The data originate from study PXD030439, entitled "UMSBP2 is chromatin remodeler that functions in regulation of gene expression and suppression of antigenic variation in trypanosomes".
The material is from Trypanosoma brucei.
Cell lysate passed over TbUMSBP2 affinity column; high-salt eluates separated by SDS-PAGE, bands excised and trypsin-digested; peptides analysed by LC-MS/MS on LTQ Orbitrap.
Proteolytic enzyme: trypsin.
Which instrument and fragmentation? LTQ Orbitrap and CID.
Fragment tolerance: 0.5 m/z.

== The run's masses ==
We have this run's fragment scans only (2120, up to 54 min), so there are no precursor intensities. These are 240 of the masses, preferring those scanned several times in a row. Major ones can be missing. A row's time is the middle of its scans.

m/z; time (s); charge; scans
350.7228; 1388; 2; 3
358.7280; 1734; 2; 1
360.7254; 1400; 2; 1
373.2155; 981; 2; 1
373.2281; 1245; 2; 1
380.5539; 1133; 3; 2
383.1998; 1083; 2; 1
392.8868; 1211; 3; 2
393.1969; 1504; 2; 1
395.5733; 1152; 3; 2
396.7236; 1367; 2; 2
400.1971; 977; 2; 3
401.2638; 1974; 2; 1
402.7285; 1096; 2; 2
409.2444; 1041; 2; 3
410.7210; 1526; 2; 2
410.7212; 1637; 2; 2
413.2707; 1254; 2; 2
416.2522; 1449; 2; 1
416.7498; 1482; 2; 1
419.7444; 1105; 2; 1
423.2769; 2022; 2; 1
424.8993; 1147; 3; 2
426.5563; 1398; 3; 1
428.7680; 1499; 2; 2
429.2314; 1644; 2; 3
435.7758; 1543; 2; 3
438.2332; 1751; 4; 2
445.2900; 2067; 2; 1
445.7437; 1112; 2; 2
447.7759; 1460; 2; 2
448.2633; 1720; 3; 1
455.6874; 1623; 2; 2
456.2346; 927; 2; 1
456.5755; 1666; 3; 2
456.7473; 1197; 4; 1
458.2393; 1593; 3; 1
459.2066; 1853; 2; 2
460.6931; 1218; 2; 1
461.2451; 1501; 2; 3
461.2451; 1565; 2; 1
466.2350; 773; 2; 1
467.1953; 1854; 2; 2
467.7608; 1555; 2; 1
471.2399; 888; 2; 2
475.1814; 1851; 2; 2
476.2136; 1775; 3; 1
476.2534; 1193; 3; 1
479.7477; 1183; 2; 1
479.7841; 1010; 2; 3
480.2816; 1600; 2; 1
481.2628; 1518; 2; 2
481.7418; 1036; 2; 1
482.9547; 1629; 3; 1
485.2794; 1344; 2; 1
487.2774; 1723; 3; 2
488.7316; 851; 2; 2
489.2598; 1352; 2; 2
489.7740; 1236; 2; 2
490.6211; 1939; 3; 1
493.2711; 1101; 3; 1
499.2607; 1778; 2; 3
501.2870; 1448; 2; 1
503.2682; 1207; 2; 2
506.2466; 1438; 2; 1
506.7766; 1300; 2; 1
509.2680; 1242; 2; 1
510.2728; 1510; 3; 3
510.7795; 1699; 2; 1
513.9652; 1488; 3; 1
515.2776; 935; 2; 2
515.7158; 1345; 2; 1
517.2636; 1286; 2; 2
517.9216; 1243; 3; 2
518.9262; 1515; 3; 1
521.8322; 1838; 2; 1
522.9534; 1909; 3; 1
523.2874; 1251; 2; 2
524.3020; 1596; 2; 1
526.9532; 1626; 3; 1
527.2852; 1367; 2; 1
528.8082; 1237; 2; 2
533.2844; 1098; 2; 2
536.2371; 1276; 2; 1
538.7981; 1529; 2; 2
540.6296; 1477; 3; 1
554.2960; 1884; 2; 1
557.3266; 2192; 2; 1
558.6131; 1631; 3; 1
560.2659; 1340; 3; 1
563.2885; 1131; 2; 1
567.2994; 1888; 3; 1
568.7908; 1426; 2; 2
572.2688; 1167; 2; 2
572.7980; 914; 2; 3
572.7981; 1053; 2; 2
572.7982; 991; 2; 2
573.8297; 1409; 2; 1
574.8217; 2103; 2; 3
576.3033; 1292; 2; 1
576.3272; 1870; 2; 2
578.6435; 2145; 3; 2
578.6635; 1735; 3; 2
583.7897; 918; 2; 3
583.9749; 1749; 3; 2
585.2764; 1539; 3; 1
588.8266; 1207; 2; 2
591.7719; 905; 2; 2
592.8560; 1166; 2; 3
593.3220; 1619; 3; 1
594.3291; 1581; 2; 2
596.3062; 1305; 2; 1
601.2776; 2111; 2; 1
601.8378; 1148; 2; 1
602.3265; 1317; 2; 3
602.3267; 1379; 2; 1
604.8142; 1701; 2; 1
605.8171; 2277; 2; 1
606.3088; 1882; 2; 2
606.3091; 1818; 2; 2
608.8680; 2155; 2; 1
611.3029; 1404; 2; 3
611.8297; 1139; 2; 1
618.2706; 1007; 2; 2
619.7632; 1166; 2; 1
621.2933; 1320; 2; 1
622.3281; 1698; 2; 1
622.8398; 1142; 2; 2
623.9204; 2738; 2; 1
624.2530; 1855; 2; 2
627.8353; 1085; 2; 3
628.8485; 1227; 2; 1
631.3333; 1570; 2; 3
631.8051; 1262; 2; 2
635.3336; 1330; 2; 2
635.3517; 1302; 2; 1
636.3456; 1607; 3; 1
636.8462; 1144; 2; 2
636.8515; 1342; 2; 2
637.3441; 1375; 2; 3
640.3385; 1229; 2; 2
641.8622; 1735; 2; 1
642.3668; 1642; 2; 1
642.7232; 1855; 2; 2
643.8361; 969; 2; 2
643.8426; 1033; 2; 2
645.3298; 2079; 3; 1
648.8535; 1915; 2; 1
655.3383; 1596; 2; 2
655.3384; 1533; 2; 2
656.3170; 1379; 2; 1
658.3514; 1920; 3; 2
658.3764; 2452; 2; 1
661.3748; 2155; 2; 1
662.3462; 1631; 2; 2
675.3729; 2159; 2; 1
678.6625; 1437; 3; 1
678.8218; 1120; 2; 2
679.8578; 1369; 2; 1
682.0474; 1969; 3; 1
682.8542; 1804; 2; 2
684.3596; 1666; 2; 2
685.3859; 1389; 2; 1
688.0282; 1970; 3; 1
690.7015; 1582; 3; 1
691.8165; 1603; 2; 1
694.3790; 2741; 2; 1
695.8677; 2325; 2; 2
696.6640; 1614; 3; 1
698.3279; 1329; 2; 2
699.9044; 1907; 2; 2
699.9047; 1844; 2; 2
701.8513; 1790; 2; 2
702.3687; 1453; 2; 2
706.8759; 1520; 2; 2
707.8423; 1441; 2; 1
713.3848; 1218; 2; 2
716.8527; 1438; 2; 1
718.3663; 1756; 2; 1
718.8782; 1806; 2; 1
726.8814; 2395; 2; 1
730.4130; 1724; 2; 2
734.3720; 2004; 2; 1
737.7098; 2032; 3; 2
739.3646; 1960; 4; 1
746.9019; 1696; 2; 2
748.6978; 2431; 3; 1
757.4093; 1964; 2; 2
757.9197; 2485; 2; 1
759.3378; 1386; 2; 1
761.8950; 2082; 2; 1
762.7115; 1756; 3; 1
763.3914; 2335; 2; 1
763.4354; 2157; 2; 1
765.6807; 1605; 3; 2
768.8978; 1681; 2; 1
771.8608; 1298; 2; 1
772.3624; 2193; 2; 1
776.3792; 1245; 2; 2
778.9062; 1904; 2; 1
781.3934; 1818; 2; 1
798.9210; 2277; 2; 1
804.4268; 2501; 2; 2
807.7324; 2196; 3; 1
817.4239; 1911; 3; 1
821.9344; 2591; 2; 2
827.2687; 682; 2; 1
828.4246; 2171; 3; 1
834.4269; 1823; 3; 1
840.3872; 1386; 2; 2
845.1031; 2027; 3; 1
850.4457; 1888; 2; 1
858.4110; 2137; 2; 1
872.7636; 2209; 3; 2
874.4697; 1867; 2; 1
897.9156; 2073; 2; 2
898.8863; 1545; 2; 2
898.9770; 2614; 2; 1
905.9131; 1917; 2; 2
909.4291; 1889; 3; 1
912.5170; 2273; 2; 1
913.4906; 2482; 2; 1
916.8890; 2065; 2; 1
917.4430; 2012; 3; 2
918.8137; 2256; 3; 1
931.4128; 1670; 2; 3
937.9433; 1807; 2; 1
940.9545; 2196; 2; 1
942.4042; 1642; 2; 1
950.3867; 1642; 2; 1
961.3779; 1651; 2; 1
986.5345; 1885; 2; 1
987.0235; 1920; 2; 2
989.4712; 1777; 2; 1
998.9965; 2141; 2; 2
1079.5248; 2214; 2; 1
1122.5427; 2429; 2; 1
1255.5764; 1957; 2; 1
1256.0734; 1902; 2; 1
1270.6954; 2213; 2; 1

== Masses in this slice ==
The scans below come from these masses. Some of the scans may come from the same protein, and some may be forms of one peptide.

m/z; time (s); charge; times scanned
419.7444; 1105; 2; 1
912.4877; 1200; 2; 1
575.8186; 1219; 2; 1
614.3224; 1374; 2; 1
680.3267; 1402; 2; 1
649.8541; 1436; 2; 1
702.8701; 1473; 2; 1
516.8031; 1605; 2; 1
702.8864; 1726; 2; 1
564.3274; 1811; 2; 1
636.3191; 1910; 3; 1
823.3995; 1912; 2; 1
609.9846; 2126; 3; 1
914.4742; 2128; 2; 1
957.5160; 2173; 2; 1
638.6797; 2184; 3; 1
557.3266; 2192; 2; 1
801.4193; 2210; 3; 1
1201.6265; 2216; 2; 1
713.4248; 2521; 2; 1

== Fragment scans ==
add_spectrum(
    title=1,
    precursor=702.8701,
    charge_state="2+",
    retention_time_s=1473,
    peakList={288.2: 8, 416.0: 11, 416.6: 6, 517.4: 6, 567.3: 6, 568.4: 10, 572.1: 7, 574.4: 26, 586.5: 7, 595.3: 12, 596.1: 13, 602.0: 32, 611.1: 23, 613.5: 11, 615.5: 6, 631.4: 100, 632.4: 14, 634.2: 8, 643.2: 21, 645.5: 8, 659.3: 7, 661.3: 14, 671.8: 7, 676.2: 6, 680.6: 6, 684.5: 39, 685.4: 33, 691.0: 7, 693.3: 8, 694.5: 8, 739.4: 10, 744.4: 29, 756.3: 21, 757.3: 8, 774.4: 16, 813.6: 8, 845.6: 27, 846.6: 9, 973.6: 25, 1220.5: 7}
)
Identified fragments:
y2 288.2
y5 517.4
y11++ 567.3
y6 574.4
y12-H2O++ 602.0
y12++ 611.1
y7 631.4
y7 iso1 632.4
b6-H2O 643.2
b6 661.3
y8 744.4
b7 774.4
y9 845.6
y9 iso1 846.6
y10 973.6
y12 1220.5
Top candidate: IASC[Carbamidomethyl]QTLGGTGALR
Conf.: 0.99

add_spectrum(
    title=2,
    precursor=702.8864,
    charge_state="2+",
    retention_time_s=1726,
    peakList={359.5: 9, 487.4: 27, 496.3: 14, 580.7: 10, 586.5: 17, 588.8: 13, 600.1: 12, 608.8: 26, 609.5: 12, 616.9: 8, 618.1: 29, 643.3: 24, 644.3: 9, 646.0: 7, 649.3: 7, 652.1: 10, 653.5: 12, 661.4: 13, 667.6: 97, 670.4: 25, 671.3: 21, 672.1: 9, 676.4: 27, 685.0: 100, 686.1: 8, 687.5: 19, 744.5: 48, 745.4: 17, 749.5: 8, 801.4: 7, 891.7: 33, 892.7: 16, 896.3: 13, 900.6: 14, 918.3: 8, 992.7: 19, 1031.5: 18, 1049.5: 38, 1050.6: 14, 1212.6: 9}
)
Identified fragments:
y4 487.4
b6-H2O 496.3
y5 586.5
y12++ 618.1
y13++ 653.5
b7 661.4
y6-NH3 670.4
y6 687.5
y7 744.5
y7 iso1 745.4
b9-H2O 801.4
y8 891.7
y8 iso1 892.7
b10-H2O 900.6
y9 992.7
y10 1049.5
y10 iso1 1050.6
Top candidate: VAGQGTFGTVQLAR
Conf.: 0.99

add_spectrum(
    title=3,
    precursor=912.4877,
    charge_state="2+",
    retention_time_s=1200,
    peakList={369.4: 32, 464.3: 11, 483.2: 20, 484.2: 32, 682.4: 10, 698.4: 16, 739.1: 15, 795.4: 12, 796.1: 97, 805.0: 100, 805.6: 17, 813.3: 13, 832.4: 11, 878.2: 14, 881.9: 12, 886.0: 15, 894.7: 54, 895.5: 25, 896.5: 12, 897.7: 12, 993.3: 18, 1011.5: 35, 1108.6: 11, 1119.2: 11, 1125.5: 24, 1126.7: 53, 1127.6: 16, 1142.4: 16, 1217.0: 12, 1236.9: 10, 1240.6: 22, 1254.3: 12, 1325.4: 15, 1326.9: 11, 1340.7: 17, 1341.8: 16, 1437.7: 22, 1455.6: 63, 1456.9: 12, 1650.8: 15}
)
Identified fragments: none made
Top candidate: no confident match

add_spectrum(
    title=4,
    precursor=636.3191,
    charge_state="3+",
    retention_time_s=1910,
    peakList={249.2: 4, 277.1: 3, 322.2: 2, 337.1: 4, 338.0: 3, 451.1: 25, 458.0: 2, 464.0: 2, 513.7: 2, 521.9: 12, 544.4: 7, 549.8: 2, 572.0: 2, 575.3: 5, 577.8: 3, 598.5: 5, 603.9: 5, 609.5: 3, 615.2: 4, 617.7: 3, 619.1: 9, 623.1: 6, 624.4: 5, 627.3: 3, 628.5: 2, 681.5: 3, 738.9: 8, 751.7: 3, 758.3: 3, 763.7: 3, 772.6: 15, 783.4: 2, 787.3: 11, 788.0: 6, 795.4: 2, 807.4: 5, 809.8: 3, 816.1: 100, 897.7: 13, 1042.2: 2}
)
Identified fragments:
a2 249.2
b2 277.1
y9++ 521.9
b6-H2O 627.3
y12++ 681.5
y13++ 738.9
y14++ 787.3
y15++ 816.1
y16++ 897.7
Top candidate: IYGPDVGYPNHESIFAK
Conf.: 0.90

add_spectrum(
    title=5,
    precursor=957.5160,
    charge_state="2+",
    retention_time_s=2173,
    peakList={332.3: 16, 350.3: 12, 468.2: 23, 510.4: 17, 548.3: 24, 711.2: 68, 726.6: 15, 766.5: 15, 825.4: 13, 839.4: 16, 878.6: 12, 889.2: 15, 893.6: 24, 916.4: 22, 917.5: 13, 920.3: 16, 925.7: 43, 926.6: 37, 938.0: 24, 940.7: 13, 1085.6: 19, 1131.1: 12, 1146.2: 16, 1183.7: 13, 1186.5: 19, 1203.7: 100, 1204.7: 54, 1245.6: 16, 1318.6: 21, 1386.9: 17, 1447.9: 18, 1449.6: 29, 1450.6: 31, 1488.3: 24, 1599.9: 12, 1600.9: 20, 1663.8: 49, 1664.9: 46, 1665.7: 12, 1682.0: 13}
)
Identified fragments:
b3 350.3
y4 468.2
b6 711.2
y7 766.5
y16++ 889.2
y11-NH3 1186.5
y11 1203.7
y11 iso1 1204.7
b12 1318.6
y13 1449.6
y13 iso1 1450.6
y15 1663.8
y15 iso1 1664.9
Top candidate: HLVDM[Oxidation]VPNLIVAQSFSK
Conf.: 0.99

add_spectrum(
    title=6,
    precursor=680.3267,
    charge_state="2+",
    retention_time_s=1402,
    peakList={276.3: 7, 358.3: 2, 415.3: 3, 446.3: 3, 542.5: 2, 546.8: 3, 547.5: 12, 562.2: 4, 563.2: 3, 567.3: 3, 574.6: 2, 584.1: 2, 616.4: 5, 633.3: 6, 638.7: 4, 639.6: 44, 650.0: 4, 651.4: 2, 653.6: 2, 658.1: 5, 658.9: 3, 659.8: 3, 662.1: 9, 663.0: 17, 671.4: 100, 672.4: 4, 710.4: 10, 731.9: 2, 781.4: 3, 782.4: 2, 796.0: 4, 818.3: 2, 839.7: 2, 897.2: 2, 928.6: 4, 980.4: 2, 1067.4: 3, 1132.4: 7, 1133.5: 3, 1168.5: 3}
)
Identified fragments:
y2 276.3
b4-NH3 415.3
y4 446.3
y5 547.5
b5-NH3 562.2
y11++ 616.4
b6-NH3 633.3
precursor-H2O++ 671.4
y6 710.4
y7 781.4
y8 928.6
b10-NH3 1067.4
b11-NH3 1168.5
Top candidate: QVGM[Oxidation]M[Oxidation]AYTGLTR
Conf.: 0.99

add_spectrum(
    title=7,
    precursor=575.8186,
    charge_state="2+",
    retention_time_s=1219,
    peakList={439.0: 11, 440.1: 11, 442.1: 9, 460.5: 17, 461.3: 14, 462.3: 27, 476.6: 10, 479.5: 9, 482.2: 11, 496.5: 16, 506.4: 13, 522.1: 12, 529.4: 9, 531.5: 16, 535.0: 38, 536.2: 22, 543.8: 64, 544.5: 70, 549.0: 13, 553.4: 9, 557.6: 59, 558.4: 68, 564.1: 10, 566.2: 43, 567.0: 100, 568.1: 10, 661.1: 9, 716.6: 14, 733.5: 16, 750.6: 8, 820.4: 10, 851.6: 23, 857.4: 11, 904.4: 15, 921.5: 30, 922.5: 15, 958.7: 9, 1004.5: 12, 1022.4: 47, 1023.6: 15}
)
Identified fragments:
y8++ 461.3
y4 506.4
precursor-H2O++ 567.0
y6 733.5
y7 820.4
y8 921.5
y8 iso1 922.5
b9-H2O 958.7
y9 1022.4
y9 iso1 1023.6
Top candidate: KTTSNLAM[Oxidation]LR
Conf.: 0.99

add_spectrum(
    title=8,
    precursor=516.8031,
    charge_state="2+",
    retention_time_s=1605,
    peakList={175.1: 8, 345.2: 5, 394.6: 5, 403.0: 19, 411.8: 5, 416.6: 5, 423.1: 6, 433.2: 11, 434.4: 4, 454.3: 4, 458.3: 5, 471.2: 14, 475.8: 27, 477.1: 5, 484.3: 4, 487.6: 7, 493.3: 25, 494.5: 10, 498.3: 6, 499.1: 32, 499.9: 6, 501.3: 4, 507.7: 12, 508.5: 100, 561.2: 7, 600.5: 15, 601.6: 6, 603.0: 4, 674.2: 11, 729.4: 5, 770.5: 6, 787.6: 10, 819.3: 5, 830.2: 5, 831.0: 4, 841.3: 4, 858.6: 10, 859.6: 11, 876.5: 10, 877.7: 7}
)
Identified fragments:
y1 175.1
b3 433.2
b3 iso1 434.4
y4-H2O 454.3
precursor-H2O++ 507.7
b4 561.2
y5 600.5
y5 iso1 601.6
b5 674.2
y6 729.4
b6-NH3 770.5
b6 787.6
b7 858.6
y7-NH3 859.6
y7 876.5
y7 iso1 877.7
Top candidate: RFEQLLAR
Conf.: 0.99

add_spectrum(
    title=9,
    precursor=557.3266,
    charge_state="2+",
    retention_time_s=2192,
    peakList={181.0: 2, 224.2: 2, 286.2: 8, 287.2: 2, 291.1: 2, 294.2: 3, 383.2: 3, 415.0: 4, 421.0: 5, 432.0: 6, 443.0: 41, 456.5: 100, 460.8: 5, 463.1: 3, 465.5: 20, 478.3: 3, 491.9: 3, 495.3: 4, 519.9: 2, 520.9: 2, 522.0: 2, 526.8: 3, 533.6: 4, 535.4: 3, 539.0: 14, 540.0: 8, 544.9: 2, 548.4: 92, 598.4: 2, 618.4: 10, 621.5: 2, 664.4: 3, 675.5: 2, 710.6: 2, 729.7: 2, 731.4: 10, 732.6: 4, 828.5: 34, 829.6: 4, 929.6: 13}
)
Identified fragments:
b3 286.2
b4 383.2
y7++ 415.0
y8-H2O++ 456.5
y8++ 465.5
b5-H2O 478.3
y9-H2O++ 491.9
precursor-H2O++ 548.4
y5 618.4
b6-H2O 664.4
y6 731.4
y6 iso1 732.6
y7 828.5
y7 iso1 829.6
y8 929.6
Top candidate: LATPLWSLGR
Conf.: 0.99

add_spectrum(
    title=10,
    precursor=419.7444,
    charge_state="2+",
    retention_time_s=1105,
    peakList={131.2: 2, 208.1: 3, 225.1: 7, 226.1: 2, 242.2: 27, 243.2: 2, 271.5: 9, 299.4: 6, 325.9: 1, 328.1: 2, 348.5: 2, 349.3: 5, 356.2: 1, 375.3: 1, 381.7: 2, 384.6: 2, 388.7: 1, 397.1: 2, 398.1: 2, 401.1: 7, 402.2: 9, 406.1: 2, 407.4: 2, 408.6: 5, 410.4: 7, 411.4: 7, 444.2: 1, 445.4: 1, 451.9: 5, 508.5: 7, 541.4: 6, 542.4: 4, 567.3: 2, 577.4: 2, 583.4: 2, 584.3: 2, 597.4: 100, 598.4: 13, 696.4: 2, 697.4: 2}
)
Identified fragments: none made
Top candidate: unassigned

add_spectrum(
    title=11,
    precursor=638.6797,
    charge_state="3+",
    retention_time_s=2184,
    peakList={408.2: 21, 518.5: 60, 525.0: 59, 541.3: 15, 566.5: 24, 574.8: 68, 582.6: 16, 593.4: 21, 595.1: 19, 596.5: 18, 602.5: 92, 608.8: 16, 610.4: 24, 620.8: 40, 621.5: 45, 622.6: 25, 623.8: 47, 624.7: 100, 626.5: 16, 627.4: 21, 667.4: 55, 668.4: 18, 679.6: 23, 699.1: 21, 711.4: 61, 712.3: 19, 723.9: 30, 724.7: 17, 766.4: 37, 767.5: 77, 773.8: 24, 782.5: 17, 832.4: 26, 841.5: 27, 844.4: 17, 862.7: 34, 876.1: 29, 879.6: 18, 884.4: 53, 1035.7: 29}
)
Identified fragments:
b9++ 518.5
b10++ 574.8
y5 596.5
y11++ 602.5
b11++ 624.7
y6 667.4
y6 iso1 668.4
b6 711.4
b6 iso1 712.3
b13++ 723.9
y7 766.4
b14++ 767.5
y8 879.6
b16++ 884.4
b9 1035.7
Top candidate: HLVDM[Oxidation]VPNLIVAQSFSK
Conf.: 0.99

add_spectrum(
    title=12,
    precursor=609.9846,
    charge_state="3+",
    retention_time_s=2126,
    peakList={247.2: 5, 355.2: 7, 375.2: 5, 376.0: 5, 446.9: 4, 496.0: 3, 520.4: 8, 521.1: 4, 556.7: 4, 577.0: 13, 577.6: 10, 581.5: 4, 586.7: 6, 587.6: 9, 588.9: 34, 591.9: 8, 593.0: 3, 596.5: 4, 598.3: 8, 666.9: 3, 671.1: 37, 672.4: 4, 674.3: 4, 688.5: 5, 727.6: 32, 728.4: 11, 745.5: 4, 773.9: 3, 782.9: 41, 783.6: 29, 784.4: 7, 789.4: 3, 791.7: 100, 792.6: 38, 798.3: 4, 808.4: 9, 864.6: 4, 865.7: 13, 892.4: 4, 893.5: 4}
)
Identified fragments:
b2 247.2
b3 375.2
y8++ 446.9
y9++ 520.4
y15+++ 577.0
y12++ 671.1
b6 674.3
y6 688.5
y13++ 727.6
y7 745.5
b14++ 784.4
b7 789.4
y14++ 791.7
y8 892.4
Top candidate: VM[Oxidation]QLVSDFFGGKELNK
Conf.: 0.99

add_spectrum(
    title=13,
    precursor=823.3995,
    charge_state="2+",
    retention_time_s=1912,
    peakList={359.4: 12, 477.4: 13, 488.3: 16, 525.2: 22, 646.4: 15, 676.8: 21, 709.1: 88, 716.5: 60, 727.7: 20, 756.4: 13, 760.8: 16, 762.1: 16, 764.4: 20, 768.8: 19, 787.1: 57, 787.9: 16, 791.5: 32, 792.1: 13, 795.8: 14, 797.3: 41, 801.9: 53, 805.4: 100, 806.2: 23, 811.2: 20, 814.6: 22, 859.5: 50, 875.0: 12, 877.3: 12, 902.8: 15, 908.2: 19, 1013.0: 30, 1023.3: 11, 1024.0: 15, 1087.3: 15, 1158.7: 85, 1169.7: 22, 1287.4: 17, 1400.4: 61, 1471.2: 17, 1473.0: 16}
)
Identified fragments:
y3 359.4
y4 or b4 488.3
y12++ 716.5
b7 787.1
b7 iso1 787.9
precursor-H2O++ 814.6
y7 859.5
y9 1087.3
y10 1158.7
b11 1287.4
b12 1400.4
Top candidate: DVC[Carbamidomethyl]IADLDQQEIAR
Conf.: 0.99

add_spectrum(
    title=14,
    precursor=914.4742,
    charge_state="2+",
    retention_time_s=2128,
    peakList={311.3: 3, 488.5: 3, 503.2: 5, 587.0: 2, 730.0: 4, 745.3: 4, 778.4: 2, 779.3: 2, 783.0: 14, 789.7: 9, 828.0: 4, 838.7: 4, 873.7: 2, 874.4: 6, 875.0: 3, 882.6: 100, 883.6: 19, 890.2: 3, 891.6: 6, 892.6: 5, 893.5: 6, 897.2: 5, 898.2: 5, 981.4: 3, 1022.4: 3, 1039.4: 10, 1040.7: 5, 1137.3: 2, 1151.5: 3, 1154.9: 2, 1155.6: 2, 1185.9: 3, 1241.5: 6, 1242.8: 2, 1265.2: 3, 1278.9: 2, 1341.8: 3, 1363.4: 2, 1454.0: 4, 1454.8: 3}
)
Identified fragments:
y4 503.2
y7 745.3
b7 789.7
y8-H2O 874.4
y9 1039.4
y11 1241.5
y13 1454.0
Top candidate: VM[Oxidation]QLVSDFFGGKELNK
Conf.: 0.99

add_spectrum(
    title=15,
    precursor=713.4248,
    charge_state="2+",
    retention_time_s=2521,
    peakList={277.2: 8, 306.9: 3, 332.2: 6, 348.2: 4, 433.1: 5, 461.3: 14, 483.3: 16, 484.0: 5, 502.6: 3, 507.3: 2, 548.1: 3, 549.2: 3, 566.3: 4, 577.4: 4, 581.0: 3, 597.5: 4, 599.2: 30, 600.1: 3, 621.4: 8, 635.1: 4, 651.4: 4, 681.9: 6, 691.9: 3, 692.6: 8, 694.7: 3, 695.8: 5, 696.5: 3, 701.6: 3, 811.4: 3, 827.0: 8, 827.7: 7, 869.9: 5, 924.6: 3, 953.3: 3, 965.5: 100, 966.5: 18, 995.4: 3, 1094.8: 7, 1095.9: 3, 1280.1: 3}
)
Identified fragments: none made
Top candidate: no reliable match

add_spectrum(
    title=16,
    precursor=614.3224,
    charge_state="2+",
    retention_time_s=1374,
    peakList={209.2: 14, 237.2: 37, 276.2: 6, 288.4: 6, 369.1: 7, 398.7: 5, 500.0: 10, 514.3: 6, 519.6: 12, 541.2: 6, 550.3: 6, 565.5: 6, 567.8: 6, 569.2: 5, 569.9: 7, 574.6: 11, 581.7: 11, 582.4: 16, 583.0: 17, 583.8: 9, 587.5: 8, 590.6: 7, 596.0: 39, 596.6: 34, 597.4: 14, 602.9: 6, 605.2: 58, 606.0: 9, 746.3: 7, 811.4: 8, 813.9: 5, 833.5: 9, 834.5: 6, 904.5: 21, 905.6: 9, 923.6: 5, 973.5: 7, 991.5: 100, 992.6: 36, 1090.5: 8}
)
Identified fragments:
a2 209.2
b2 237.2
y2 288.4
precursor-H2O++ 605.2
y6 746.3
b8 811.4
y7 833.5
y7 iso1 834.5
y8 904.5
y8 iso1 905.6
y9-H2O 973.5
y9 991.5
y9 iso1 992.6
y10 1090.5
Top candidate: HVSASTVEELR
Conf.: 0.99

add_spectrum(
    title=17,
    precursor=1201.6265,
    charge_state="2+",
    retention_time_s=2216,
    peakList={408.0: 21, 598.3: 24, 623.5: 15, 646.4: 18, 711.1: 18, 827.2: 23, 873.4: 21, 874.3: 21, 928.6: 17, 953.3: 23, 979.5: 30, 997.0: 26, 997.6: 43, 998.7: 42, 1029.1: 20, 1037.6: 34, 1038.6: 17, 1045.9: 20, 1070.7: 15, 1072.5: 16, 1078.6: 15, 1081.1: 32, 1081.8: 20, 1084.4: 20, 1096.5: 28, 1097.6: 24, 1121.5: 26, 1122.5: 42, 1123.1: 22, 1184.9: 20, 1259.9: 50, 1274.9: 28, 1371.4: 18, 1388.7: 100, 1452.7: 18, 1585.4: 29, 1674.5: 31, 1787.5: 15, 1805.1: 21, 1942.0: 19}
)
Identified fragments:
y5 598.3
y9-H2O 979.5
y9 997.6
y19++ 1037.6
y10-H2O 1078.6
y20++ 1081.1
y10 1096.5
y10 iso1 1097.6
y11 1259.9
y12 1388.7
b18 1805.1
b19 1942.0
Top candidate: AAVSGLNSTNVEYVSQAIHNVTK
Conf.: 0.90

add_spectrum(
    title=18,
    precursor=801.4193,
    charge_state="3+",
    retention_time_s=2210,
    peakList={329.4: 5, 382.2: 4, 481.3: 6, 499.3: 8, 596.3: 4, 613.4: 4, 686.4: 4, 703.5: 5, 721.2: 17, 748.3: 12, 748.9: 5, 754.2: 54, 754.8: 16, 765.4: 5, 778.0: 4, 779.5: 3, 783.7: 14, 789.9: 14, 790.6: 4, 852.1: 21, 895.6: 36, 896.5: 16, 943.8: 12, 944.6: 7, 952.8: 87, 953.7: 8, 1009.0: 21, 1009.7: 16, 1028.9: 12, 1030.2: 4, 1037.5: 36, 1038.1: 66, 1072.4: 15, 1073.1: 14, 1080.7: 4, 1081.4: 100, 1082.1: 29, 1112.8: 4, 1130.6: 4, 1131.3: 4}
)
Identified fragments:
b6-H2O 481.3
b7-NH3 596.3
b7 613.4
b14++ 703.5
y20+++ 721.2
y21+++ 754.2
y7-NH3 765.4
y22+++ 778.0
y15++ 852.1
y16++ 895.6
y17++ 952.8
y18++ 1009.0
b20++ or y19-H2O++ 1028.9
y19++ 1037.5
y20-H2O++ or y20-NH3++ 1072.4
y20++ 1081.4
y21++ 1130.6
Top candidate: AAVSGLNSTNVEYVSQAIHNVTK
Conf.: 0.90

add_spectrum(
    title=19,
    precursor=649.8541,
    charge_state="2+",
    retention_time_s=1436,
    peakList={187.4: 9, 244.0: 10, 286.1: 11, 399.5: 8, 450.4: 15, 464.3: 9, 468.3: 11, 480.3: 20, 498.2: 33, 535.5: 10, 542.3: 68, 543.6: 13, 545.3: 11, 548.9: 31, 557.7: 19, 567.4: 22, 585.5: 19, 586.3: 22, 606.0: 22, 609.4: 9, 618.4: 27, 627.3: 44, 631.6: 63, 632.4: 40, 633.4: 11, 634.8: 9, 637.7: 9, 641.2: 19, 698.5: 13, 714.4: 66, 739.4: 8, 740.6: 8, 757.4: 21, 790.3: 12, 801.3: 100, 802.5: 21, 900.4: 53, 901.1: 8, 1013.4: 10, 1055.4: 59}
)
Identified fragments:
y2 244.0
b3 286.1
b5-H2O 480.3
b5 498.2
y5 542.3
y11++ 557.7
b6-H2O 567.4
precursor-H2O++ 641.2
y7 714.4
b8-H2O 739.4
b8 757.4
y8 801.3
y8 iso1 802.5
y9 900.4
y10 1013.4
b11 1055.4
Top candidate: LATLVSGDPSNPK
Conf.: 0.99

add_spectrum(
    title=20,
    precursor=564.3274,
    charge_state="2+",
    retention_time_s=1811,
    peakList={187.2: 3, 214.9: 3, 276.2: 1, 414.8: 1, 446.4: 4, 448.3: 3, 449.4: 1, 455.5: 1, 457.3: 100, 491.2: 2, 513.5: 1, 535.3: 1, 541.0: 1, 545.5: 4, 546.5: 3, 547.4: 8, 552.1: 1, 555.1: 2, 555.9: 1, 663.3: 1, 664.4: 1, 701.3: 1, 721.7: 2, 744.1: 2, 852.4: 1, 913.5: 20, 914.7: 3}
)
Identified fragments:
a2 187.2
y4 446.4
y9-H2O++ 448.3
y9++ 457.3
y5 545.5
y9 913.5
y9 iso1 914.7
Top candidate: TLPDGVVGLTR
Conf.: 0.99

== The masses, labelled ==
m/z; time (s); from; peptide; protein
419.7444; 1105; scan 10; unlabelled; -
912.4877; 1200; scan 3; unlabelled; -
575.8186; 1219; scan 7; KTTSNLAM[Oxidation]LR; Tb08.10K10.600
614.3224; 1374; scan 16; HVSASTVEELR; Tb08.10K10.600
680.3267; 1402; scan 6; QVGM[Oxidation]M[Oxidation]AYTGLTR; aspartate transaminase (Q385Q9)
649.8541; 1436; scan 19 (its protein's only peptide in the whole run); LATLVSGDPSNPK; Tb06.3D8.430 (rests on one peptide)
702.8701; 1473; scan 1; IASC[Carbamidomethyl]QTLGGTGALR; aspartate transaminase (Q385Q9)
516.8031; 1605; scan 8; RFEQLLAR; Tb08.10K10.600
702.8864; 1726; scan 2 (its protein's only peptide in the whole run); VAGQGTFGTVQLAR; GSK3 (rests on one peptide)
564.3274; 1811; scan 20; TLPDGVVGLTR; Tb08.10K10.600
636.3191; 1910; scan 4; IYGPDVGYPNHESIFAK; aspartate transaminase (Q385Q9)
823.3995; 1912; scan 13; DVC[Carbamidomethyl]IADLDQQEIAR; Tb08.10K10.600
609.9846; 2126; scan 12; VM[Oxidation]QLVSDFFGGKELNK; Heat shock 70 kDa protein 4 (P11145)
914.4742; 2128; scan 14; VM[Oxidation]QLVSDFFGGKELNK; Heat shock 70 kDa protein 4 (P11145)
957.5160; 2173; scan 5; HLVDM[Oxidation]VPNLIVAQSFSK; aspartate transaminase (Q385Q9)
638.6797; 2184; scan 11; HLVDM[Oxidation]VPNLIVAQSFSK; aspartate transaminase (Q385Q9)
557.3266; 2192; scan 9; LATPLWSLGR; Tb08.10K10.600
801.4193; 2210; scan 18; AAVSGLNSTNVEYVSQAIHNVTK; aspartate transaminase (Q385Q9)
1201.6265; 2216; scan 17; AAVSGLNSTNVEYVSQAIHNVTK; aspartate transaminase (Q385Q9)
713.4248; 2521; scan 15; unlabelled; -

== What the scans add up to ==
- Scans 1, 4, 5, 6, 11, 17 and 18: 5 peptides of aspartate transaminase (Tb11.02.2740, Q385Q9). These scans cover residues 84-97, 113-129, 221-237, 335-346 and 366-388 of its 388 residues.
- Scans 7, 8, 9, 13, 16 and 20: 6 peptides of 3'(2'),5'-bisphosphate nucleotidase (Tb08.10K10.600, Q57YS3). These scans cover residues 40-53, 154-164, 246-265, 276-283 and 367-377 of its 390 residues.